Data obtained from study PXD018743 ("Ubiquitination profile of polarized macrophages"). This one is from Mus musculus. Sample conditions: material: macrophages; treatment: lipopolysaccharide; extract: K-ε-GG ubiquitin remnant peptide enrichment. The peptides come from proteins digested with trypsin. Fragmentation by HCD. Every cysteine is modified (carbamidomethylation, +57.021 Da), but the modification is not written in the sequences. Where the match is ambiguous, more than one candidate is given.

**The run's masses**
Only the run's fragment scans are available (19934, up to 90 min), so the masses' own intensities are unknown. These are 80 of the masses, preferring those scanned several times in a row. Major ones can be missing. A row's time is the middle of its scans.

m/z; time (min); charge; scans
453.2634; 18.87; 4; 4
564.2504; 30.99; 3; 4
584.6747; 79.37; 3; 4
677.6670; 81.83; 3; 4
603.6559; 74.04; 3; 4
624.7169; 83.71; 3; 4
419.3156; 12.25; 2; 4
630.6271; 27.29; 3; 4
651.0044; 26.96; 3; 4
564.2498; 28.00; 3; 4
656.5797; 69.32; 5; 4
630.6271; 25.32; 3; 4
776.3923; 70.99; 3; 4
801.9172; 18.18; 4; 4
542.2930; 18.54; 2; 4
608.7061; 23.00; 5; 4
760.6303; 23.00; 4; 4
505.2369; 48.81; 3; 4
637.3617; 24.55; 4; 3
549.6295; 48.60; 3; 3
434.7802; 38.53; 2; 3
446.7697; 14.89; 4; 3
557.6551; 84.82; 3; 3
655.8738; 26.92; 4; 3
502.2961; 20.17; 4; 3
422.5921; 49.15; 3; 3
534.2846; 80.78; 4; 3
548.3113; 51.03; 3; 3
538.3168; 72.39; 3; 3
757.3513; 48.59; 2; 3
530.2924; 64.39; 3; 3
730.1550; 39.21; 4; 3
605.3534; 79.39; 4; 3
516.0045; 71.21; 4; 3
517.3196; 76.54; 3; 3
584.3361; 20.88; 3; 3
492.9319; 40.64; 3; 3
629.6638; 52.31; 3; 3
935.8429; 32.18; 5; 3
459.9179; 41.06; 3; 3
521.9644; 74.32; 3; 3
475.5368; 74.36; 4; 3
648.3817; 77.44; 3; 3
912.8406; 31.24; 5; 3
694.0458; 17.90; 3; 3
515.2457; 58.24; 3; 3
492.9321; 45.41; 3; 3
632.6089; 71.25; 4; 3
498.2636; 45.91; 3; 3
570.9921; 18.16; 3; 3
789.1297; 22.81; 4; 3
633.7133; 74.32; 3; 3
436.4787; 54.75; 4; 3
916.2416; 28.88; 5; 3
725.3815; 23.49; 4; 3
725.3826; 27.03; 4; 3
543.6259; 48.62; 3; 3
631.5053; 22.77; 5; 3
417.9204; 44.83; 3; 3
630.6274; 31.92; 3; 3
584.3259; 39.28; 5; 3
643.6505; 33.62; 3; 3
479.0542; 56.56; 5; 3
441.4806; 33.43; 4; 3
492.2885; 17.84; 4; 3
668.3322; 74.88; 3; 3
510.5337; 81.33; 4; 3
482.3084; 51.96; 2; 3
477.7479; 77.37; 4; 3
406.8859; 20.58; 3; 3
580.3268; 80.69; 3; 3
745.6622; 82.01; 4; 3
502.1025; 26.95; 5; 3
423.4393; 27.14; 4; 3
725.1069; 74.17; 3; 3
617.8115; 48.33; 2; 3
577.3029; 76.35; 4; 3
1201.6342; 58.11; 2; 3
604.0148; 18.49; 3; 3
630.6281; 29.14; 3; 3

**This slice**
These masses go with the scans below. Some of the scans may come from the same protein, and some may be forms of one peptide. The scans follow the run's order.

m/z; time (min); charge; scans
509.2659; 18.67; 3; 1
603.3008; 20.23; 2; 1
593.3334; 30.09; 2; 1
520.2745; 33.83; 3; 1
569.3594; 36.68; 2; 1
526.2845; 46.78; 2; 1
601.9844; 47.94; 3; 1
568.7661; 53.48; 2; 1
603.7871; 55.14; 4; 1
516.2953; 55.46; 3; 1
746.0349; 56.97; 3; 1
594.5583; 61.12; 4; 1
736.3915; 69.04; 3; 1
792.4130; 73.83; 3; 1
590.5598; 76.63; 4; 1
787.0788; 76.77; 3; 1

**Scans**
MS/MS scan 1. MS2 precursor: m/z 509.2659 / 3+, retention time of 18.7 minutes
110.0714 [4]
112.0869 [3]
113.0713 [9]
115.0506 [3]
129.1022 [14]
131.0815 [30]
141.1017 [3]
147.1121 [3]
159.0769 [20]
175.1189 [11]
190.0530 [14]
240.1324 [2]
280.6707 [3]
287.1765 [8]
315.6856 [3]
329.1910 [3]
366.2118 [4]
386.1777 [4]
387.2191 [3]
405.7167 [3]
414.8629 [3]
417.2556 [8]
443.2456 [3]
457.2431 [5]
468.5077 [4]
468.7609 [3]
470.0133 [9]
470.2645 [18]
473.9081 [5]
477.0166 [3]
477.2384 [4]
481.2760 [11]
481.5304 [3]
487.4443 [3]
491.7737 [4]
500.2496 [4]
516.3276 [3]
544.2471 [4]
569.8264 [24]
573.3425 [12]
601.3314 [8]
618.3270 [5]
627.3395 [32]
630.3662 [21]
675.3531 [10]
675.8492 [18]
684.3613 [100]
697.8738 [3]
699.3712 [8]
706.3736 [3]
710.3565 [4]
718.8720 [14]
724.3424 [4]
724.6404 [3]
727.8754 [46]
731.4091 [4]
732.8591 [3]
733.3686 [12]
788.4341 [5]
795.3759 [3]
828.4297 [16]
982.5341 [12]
Peptide call: ASNDRPPGTGGVK(gg)R
Probability: 0.99
Next best: none found
Peak annotations:
- 112.0869: Imm-R-NH3
- 115.0506: int GG
- 131.0815: a2
- 159.0769: b2
- 175.1189: y1
- 287.1765: y4++
- 315.6856: y5++
- 366.2118: y6++
- 386.1777: int NDR
- 417.2556: y2
- 443.2456: y8++
- 491.7737: y9++
- 516.3276: y3
- 544.2471: b5
- 569.8264: y10++
- 573.3425: y4
- 618.3270: y11-H2O++
- 627.3395: y11++
- 630.3662: y5
- 675.3531: y12-H2O++
- 675.8492: y12-NH3++
- 684.3613: y12++
- 718.8720: y13-H2O++
- 727.8754: y13++
- 731.4091: y6
- 788.4341: y7
- 795.3759: b8
- 982.5341: y9

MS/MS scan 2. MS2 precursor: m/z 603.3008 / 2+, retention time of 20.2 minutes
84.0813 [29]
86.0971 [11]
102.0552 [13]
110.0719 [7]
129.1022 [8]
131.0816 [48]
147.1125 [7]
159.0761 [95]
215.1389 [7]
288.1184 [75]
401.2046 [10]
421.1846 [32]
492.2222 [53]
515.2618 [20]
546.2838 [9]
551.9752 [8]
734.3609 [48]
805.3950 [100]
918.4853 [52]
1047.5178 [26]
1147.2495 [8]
Peptide call: SAELAK(gg)AGGCK
Probability: 0.99
Next best: none found
Peak annotations:
- 84.0813: Imm-K-NH3
- 86.0971: Imm-L/I
- 102.0552: Imm-E
- 129.1022: y1-H2O
- 131.0816: a2
- 147.1125: y1
- 159.0761: b2
- 288.1184: b3
- 401.2046: b4
- 421.1846: y4
- 492.2222: y5
- 515.2618: y9-H2O++
- 734.3609: y6
- 805.3950: y7
- 918.4853: y8
- 1047.5178: y9

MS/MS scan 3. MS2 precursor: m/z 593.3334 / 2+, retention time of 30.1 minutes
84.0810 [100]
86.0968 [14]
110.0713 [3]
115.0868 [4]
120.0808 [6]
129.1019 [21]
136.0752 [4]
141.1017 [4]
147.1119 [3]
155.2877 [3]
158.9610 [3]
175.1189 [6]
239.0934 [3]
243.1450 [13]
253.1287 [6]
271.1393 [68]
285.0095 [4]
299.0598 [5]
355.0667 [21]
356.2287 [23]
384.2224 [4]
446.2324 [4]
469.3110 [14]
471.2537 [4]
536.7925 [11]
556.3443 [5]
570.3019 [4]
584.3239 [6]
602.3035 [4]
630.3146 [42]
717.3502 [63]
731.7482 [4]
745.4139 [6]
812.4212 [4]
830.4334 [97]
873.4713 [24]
Peptide call: LK(gg)LSPSPSSR
Probability: 0.99
Next best: none found
Peak annotations:
- 86.0968: Imm-L/I
- 175.1189: y1
- 356.2287: b2
- 446.2324: y4
- 469.3110: b3
- 536.7925: y9++
- 556.3443: b4
- 584.3239: precursor-H2O++
- 630.3146: y6
- 717.3502: y7
- 812.4212: y8-H2O
- 830.4334: y8

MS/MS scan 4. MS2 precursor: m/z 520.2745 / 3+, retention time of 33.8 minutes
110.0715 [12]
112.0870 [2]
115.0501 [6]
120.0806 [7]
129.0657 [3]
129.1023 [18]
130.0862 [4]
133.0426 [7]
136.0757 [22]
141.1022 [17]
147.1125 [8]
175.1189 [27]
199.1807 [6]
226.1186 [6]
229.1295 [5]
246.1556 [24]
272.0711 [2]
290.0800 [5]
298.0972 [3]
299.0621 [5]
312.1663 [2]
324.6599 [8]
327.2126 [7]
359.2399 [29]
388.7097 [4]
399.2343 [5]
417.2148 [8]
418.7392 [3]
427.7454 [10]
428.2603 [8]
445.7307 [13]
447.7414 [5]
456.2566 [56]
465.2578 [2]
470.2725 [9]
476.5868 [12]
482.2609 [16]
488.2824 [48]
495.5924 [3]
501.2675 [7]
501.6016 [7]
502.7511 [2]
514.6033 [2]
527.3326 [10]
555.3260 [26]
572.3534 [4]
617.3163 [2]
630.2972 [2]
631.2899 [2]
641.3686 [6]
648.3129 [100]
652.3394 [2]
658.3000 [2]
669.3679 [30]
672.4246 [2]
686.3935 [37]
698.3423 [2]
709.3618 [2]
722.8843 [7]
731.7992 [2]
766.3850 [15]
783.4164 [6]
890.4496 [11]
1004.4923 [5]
Peptide call: RGLEVNK(gg)CEIAR
Probability: 0.99
Next best: none found
Peak annotations:
- 112.0870: Imm-R-NH3
- 133.0426: Imm-C(cam)
- 175.1189: y1
- 229.1295: y2-NH3
- 246.1556: y2
- 272.0711: int CE-H2O
- 290.0800: int CE
- 324.6599: y5++
- 327.2126: b3
- 359.2399: y3
- 428.2603: a4
- 445.7307: y6++
- 447.7414: b7-NH3++
- 456.2566: b4
- 470.2725: y4-H2O
- 488.2824: y4
- 502.7511: y7++
- 514.6033: precursor-NH3+++
- 527.3326: a5
- 555.3260: b5
- 630.2972: y5-H2O
- 631.2899: y5-NH3
- 641.3686: a6
- 648.3129: y5
- 652.3394: b6-NH3
- 669.3679: b6
- 890.4496: y6
- 1004.4923: y7

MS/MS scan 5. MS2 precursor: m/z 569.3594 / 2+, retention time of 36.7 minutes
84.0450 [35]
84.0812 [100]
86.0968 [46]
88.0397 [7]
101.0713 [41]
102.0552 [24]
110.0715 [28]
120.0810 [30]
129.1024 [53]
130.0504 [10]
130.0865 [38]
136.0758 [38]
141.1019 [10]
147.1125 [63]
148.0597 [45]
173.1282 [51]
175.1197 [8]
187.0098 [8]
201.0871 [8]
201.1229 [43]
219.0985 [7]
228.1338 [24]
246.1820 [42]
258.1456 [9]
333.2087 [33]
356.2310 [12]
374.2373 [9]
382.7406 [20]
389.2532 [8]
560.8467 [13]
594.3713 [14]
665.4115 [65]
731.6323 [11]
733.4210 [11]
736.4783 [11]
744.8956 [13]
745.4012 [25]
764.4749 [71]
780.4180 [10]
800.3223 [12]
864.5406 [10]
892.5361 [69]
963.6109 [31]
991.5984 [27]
Peptide call: no peptide assigned

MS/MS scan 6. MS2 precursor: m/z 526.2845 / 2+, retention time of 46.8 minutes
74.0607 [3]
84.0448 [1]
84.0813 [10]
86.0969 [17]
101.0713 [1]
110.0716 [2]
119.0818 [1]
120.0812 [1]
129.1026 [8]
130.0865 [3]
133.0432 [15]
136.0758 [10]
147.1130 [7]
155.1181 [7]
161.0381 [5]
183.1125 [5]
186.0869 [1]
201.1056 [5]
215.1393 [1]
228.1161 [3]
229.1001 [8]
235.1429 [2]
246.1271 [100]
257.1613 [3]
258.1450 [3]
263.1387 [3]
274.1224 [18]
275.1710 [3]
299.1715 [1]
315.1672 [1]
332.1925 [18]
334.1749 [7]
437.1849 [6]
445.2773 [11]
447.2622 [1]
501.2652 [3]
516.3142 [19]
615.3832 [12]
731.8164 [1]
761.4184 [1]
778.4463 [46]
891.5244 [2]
Peptide call: ICYAINLGK
Probability: 0.40
Next best: none found
Peak annotations:
- 84.0813: Imm-K-NH3
- 86.0969: Imm-L/I
- 129.1026: y1-H2O
- 130.0865: y1-NH3
- 133.0432: Imm-C(cam)
- 136.0758: Imm-Y
- 147.1130: y1
- 246.1271: a2
- 274.1224: b2
- 299.1715: int AIN
- 437.1849: b3
- 615.3832: y6
- 761.4184: y7-NH3
- 778.4463: y7

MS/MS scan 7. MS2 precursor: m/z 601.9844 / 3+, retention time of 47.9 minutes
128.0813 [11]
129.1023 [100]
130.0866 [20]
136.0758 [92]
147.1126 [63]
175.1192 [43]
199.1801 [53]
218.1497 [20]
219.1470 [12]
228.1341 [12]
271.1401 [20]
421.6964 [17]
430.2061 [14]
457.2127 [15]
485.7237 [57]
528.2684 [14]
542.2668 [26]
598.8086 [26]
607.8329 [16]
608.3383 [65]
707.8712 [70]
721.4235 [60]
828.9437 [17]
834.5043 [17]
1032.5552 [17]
Peptide call: FK(gg)AEHDQLLLNYAK
Probability: 0.99
Next best: none found
Peak annotations:
- 129.1023: y1-H2O
- 130.0866: y1-NH3
- 136.0758: Imm-Y
- 147.1126: y1
- 218.1497: y2
- 228.1341: int LN
- 421.6964: b6++
- 485.7237: b7++
- 542.2668: b8++
- 598.8086: b9++
- 607.8329: y10++
- 608.3383: y5
- 707.8712: y12++
- 721.4235: y6
- 828.9437: y13++
- 834.5043: y7

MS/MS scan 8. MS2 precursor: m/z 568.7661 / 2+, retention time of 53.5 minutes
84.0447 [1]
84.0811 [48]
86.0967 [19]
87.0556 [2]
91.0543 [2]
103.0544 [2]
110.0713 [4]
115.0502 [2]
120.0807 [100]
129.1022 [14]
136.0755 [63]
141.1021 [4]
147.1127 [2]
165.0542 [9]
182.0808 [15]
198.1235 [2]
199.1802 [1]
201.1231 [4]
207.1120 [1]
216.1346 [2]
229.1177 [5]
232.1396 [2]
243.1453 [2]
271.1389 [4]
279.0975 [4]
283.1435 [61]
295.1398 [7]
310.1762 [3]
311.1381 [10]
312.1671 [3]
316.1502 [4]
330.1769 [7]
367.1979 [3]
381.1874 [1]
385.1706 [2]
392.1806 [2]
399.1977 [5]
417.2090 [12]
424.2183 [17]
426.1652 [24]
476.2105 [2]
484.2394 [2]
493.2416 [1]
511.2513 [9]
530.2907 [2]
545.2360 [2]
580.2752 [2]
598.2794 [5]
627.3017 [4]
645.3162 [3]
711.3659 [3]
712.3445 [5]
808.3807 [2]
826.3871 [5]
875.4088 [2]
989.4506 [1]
Peptide call: FYDLSSK(gg)Y
Probability: 0.99
Next best: none found
Peak annotations:
- 86.0967: Imm-L/I
- 120.0807: Imm-F
- 136.0755: Imm-Y
- 182.0808: y1
- 201.1231: int LS
- 229.1177: int DL
- 279.0975: int YD
- 283.1435: a2
- 311.1381: b2
- 312.1671: int SK(gg)-H2O
- 316.1502: int DLS
- 330.1769: int SK(gg)
- 392.1806: int YDL
- 399.1977: int SSK(gg)-H2O
- 417.2090: int SSK(gg)
- 424.2183: y2
- 426.1652: b3
- 493.2416: y3-H2O
- 511.2513: y3
- 530.2907: int LSSK(gg)
- 580.2752: y4-H2O
- 598.2794: y4
- 711.3659: y5
- 808.3807: y6-H2O
- 826.3871: y6
- 989.4506: y7

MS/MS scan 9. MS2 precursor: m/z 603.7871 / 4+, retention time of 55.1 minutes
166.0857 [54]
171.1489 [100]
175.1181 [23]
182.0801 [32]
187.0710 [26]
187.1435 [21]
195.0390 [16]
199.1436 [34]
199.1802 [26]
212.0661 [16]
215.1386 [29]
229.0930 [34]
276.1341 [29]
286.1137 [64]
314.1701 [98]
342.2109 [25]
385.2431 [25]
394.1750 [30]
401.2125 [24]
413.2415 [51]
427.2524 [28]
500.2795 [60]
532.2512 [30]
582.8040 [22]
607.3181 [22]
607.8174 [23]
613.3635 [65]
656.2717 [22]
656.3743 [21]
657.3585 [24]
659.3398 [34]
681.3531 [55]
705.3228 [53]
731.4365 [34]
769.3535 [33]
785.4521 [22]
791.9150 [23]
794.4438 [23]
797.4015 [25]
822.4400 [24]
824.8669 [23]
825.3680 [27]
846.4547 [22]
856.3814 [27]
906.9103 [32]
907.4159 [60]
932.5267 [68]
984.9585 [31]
Peptide call: SGEGLGVFQQSSK(gg)HSLFDSCK
Probability: 0.90
Next best: none found
Peak annotations:
- 394.1750: y3
- 656.2717: y5
- 705.3228: y11++
- 769.3535: y6
- 824.8669: y13-NH3++
- 825.3680: y13-NH3++ M+1
- 856.3814: y7
- 906.9103: y14++
- 907.4159: y14++ M+1
- 984.9585: y16++

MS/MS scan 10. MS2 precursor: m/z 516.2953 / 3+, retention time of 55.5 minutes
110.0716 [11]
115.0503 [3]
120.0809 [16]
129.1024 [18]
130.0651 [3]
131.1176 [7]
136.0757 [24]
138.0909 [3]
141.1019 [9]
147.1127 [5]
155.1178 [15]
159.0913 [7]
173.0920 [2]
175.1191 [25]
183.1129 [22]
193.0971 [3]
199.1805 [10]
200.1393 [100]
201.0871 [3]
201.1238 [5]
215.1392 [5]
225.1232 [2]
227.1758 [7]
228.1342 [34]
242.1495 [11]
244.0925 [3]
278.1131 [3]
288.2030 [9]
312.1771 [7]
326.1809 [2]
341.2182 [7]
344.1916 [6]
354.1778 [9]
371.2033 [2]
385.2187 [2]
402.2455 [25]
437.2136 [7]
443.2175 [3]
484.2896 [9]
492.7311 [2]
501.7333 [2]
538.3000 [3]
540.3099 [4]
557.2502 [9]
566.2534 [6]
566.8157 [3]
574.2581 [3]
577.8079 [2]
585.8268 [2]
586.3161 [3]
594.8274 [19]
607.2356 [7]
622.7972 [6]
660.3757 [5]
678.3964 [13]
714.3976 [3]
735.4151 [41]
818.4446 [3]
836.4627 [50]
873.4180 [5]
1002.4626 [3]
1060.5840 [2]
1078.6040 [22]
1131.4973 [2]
Peptide call: NLIQK(gg)TGYLNLR
Probability: 0.99
Next best: none found
Peak annotations:
- 136.0757: Imm-Y
- 175.1191: y1
- 199.1805: int LI-CO
- 200.1393: a2
- 227.1758: int LI
- 228.1342: b2
- 242.1495: int IQ
- 288.2030: y2
- 326.1809: int K(gg)T-H2O
- 341.2182: b3
- 344.1916: int K(gg)T
- 371.2033: int QK(gg)
- 385.2187: y3-NH3
- 402.2455: y3
- 484.2896: int IQK(gg)
- 594.8274: y9-H2O++
- 660.3757: y10++
- 678.3964: y5
- 735.4151: y6
- 818.4446: y7-H2O
- 836.4627: y7
- 1060.5840: y8-H2O
- 1078.6040: y8

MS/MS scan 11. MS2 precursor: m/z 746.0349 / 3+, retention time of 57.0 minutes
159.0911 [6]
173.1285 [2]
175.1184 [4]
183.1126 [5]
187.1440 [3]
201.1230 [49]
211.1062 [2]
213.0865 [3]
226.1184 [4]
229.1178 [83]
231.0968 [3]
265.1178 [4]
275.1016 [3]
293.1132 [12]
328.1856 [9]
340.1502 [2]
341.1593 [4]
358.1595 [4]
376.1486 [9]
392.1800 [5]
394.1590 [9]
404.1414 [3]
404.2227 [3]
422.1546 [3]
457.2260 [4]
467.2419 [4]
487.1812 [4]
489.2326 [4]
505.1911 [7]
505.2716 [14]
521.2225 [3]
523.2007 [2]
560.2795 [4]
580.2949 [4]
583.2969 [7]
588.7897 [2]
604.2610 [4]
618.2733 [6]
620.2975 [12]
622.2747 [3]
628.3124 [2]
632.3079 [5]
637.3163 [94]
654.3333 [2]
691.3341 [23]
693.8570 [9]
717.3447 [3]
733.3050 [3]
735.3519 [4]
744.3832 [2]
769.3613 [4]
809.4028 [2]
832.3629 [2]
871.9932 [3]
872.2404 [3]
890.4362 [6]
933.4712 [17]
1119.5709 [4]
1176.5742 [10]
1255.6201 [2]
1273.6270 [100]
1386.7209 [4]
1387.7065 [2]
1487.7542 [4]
Peptide call: VEVEYETLPGWK(gg)ADTTGAR
Probability: 0.99
Next best: none found
Peak annotations:
- 159.0911: Imm-W
- 175.1184: y1
- 201.1230: a2
- 211.1062: b2-H2O
- 213.0865: int ET-H2O
- 229.1178: b2
- 231.0968: int ET
- 265.1178: int EY-CO
- 275.1016: int EY-H2O
- 293.1132: int EY
- 328.1856: b3
- 340.1502: int EVE-H2O
- 341.1593: int PGW
- 358.1595: int EVE
- 376.1486: int YET-H2O
- 392.1800: int VEY
- 394.1590: int YET
- 404.1414: int EYE-H2O
- 404.2227: y4
- 422.1546: int EYE
- 457.2260: b4
- 467.2419: y8++
- 505.2716: y5
- 521.2225: int EVEY
- 523.2007: int EYET
- 560.2795: y9++
- 583.2969: int PGWK(gg)
- 588.7897: y10++
- 620.2975: b5
- 628.3124: y11-H2O++
- 637.3163: y11++
- 654.3333: int PGWK(gg)A
- 691.3341: y7
- 693.8570: y12++
- 744.3832: y13++
- 769.3613: int PGWK(gg)AD
- 832.3629: b7-H2O
- 890.4362: y15++
- 933.4712: y8
- 1176.5742: y10
- 1255.6201: y11-H2O
- 1273.6270: y11
- 1386.7209: y12
- 1487.7542: y13

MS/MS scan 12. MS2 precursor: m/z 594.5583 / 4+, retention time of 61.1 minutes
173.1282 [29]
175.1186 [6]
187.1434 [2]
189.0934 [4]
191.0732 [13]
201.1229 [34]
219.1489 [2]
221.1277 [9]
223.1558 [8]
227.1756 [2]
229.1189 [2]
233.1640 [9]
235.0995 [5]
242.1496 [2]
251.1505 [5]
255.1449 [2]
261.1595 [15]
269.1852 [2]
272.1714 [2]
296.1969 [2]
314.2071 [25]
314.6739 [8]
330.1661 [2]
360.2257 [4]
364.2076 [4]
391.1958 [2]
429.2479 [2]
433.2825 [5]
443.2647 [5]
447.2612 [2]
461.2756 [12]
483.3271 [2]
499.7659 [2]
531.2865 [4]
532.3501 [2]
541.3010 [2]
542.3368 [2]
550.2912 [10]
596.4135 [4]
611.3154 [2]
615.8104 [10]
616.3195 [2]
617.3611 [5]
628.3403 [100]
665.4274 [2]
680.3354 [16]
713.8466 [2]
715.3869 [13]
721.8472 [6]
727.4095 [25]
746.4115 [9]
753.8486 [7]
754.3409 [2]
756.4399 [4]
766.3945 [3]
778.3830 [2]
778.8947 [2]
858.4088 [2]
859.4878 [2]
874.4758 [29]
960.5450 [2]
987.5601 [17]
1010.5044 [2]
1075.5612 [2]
Peptide call: no peptide assigned
Seems to contain ions of: SILFVPTSAPR, 2+, precursor 594.34. Ions: y1 175.1186, b2 201.1229, y2 272.1714, b3 314.2071, b4 461.2756, y5 531.2865, y6 628.3403, y7 727.4095, y8 874.4758, y9 987.5601

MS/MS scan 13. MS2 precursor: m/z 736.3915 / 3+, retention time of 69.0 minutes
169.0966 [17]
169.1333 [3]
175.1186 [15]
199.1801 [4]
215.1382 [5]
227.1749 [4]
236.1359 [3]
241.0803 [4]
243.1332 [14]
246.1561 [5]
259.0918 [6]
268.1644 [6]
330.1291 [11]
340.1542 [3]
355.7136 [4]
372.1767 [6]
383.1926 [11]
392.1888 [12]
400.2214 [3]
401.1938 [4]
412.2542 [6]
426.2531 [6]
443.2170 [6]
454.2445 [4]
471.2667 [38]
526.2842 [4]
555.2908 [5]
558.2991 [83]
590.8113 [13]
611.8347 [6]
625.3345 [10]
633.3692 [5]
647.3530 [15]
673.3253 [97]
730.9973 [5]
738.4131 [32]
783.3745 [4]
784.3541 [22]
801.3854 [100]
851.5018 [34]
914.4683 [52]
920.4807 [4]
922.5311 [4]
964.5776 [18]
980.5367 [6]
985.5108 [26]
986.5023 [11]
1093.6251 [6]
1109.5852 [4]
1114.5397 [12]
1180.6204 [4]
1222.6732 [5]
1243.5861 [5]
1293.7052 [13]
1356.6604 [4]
Peptide call: PAVDK(gg)LLLEEALQDSPQAR
Probability: 0.99
Next best: none found
Peak annotations:
- 169.0966: b2
- 175.1186: y1
- 199.1801: int LL-CO
- 215.1382: int LE-CO
- 227.1749: int LL
- 236.1359: y4++
- 241.0803: int EE-H2O
- 243.1332: int LE
- 246.1561: y2
- 259.0918: int EE
- 268.1644: b3
- 330.1291: int EEA
- 372.1767: int LEE
- 383.1926: b4
- 392.1888: y7-H2O++
- 401.1938: y7++
- 426.2531: b7++
- 454.2445: y4-NH3
- 471.2667: y4
- 558.2991: y5
- 611.8347: b10++
- 625.3345: b5
- 647.3530: b11++
- 673.3253: y6
- 738.4131: b6
- 783.3745: y7-H2O
- 784.3541: y7-NH3
- 801.3854: y7
- 851.5018: b7
- 914.4683: y8
- 964.5776: b8
- 985.5108: y9
- 1093.6251: b9
- 1114.5397: y10
- 1222.6732: b10
- 1243.5861: y11
- 1293.7052: b11
- 1356.6604: y12

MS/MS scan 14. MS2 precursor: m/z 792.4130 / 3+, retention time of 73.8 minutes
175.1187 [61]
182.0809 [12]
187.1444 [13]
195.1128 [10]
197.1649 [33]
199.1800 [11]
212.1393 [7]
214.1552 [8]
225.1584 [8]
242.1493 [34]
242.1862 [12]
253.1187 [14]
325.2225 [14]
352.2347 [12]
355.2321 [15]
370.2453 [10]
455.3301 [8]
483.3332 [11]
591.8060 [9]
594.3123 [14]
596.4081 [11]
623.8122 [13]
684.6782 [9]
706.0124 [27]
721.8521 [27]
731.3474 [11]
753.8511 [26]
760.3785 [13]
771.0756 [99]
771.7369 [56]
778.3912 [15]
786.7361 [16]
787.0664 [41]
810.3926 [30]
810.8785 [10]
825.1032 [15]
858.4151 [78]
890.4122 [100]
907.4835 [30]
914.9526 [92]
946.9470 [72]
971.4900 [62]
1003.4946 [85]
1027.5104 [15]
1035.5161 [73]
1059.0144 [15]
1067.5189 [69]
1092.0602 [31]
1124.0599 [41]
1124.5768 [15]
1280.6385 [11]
Peptide call: KIQLLCLMEM(ox)TFTRPANHR
Probability: 0.90
Next best: KIQLLCLM(ox)EMTFTRPANHR (0.10)
Positional isomers that this scan does not fully resolve.
Peak annotations (top candidate):
- 175.1187: y1
- 214.1552: int IQ-CO
- 225.1584: b2-NH3
- 242.1493: int IQ
- 242.1862: b2
- 352.2347: b3-H2O
- 355.2321: int IQL
- 370.2453: b3
- 483.3332: b4
- 591.8060: y10-CH4SO++
- 594.3123: y5
- 596.4081: b5
- 623.8122: y10++
- 721.8521: y12-CH4SO++
- 753.8511: y12++
- 771.0756: precursor-CH4SO+++
- 778.3912: y13-CH4SO++
- 786.7361: precursor-NH3+++
- 787.0664: precursor-NH3+++ M+1
- 810.3926: y13++
- 858.4151: y14-CH4SO++
- 890.4122: y14++
- 914.9526: y15-CH4SO++
- 946.9470: y15++
- 971.4900: y16-CH4SO++
- 1003.4946: y16++
- 1035.5161: y17-CH4SO++
- 1059.0144: y17-NH3++
- 1067.5189: y17++
- 1092.0602: b18-H2O++
- 1124.0599: y18++

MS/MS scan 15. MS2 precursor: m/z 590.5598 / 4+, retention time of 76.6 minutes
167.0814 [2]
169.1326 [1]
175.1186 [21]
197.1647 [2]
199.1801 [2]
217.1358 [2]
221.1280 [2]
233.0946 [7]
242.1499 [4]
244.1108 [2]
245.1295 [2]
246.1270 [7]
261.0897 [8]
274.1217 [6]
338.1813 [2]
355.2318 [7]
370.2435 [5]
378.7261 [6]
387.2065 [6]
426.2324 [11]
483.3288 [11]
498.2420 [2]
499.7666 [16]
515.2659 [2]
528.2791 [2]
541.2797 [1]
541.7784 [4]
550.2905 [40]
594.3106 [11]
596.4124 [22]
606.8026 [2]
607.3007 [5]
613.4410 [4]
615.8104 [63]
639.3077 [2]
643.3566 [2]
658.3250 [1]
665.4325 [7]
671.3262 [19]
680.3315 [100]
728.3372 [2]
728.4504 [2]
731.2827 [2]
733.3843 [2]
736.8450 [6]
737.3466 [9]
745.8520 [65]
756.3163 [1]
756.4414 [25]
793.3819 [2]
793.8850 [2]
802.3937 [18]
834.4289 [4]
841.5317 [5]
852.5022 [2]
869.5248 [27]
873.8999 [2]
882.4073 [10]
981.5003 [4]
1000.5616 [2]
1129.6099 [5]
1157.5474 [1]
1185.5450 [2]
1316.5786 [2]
Compared with scan 14, the neutral mass is about 16.01 Da lighter. The peaks in common include that scan's b3, b4, b5, y1 and y5. Shifted by that mass, divided by the ion's charge: scan 14's y10++ to 615.8104, y12++ to 745.8520, y13++ to 802.3937, y14++ to 882.4073.
Peptide call: KIQLLCLMEMTFTRPANHR
Probability: 0.99
Next best: none found
Peak annotations:
- 175.1186: y1
- 217.1358: int LM-CO
- 233.0946: int MT
- 242.1499: int IQ
- 245.1295: int LM
- 246.1270: int LC-CO
- 261.0897: int ME
- 274.1217: int LC
- 355.2318: int IQL
- 370.2435: b3
- 378.7261: b6++
- 387.2065: int LLC
- 426.2324: y7++
- 483.3288: b4
- 499.7666: y8++
- 515.2659: int QLLC
- 541.2797: y9-H2O++
- 541.7784: y9-NH3++
- 550.2905: y9++
- 594.3106: y5
- 596.4124: b5
- 606.8026: y10-H2O++
- 607.3007: y10-NH3++
- 615.8104: y10++
- 671.3262: y11-H2O++
- 680.3315: y11++
- 728.4504: a6
- 733.3843: y6-NH3
- 736.8450: y12-H2O++
- 737.3466: y12-H2O++ M+1
- 745.8520: y12++
- 756.4414: b6
- 793.3819: y13-H2O++
- 793.8850: y13-NH3++
- 802.3937: y13++
- 834.4289: y7-NH3
- 841.5317: a7
- 852.5022: b7-NH3
- 869.5248: b7
- 873.8999: y14-NH3++
- 882.4073: y14++
- 981.5003: y8-NH3
- 1000.5616: b8
- 1129.6099: b9

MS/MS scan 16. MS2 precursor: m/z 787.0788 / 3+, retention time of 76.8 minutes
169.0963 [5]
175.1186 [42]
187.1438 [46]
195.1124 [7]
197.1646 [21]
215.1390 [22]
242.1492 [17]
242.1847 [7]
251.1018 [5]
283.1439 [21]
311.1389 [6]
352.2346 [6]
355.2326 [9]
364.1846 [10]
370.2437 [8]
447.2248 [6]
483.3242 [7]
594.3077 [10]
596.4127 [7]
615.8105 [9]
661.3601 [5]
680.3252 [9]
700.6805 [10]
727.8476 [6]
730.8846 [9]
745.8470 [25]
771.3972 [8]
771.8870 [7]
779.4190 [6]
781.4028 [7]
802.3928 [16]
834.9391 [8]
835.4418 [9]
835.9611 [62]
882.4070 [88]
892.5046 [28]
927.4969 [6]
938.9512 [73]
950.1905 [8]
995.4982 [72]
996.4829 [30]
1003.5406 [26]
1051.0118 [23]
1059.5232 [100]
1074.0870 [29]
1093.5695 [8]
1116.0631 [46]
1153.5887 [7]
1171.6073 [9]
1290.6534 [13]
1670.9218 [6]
Same neutral mass as scan 15, in a different charge state and at about the same time. The peaks in common include scan 15's b5, y1, y5, y10++, y11++, y12++, y13++ and y14++.
Peptide call: KIQLLCLMEMTFTRPANHR
Probability: 0.99
Next best: none found
Peak annotations:
- 169.0963: int PA
- 175.1186: y1
- 242.1492: int IQ
- 242.1847: b2
- 352.2346: b3-H2O
- 355.2326: int IQL
- 370.2437: b3
- 483.3242: b4
- 594.3077: y5
- 596.4127: b5
- 615.8105: y10++
- 680.3252: y11++
- 745.8470: y12++
- 781.4028: precursor-NH3+++
- 802.3928: y13++
- 882.4070: y14++
- 938.9512: y15++
- 995.4982: y16++
- 1051.0118: y17-NH3++
- 1059.5232: y17++
- 1116.0631: y18++

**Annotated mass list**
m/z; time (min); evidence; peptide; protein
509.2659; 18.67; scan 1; ASNDRPPGTGGVK(gg)R; Adss1
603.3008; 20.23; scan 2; SAELAK(gg)AGGCK; Htatip2
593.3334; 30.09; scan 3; LK(gg)LSPSPSSR; Lmnb1 (or a close relative)
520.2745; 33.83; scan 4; RGLEVNK(gg)CEIAR; Coro1a
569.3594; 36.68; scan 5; unknown; -
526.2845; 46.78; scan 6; ICYAINLGK (only a guess); Appl2, if the peptide is right
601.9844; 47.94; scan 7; FK(gg)AEHDQLLLNYAK; Lmnb1
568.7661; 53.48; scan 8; FYDLSSK(gg)Y; Psmd13
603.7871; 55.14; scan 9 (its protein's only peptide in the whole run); SGEGLGVFQQSSK(gg)HSLFDSCK; Slc15a4 (rests on one peptide)
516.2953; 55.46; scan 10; NLIQK(gg)TGYLNLR; Appl2
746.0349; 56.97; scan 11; VEVEYETLPGWK(gg)ADTTGAR; Adss1
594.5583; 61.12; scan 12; unknown; -
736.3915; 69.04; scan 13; PAVDK(gg)LLLEEALQDSPQAR; Appl2
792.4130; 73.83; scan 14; KIQLLCLMEM(ox)TFTRPANHR (site uncertain); Psmd13
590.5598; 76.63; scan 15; KIQLLCLMEMTFTRPANHR; Psmd13
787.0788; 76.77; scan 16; KIQLLCLMEMTFTRPANHR; Psmd13

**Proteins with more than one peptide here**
- Scans 1 and 11: 2 peptides of Adenylosuccinate synthetase isozyme 1 (Adss1, P28650). These scans cover residues 6-19 and 399-417 of its 457 residues.
- Scans 3 and 7: 2 peptides of Lamin-B1 (Lmnb1, P14733). These scans cover residues 111-124 and 389-398 of its 588 residues. 1 of the peptides could also come from a close relative.
- Scans 8, 14, 15 and 16: 2 peptides of 26S proteasome non-ATPase regulatory subunit 13 (Psmd13, Q9WVJ2). These scans cover residues 155-162 and 271-289 of its 376 residues.
- Scans 10 and 13: 2 peptides of DCC-interacting protein 13-beta (Appl2, Q8K3G9). These scans cover residues 2-20 and 276-287 of its 662 residues. Scan 6 may belong here too.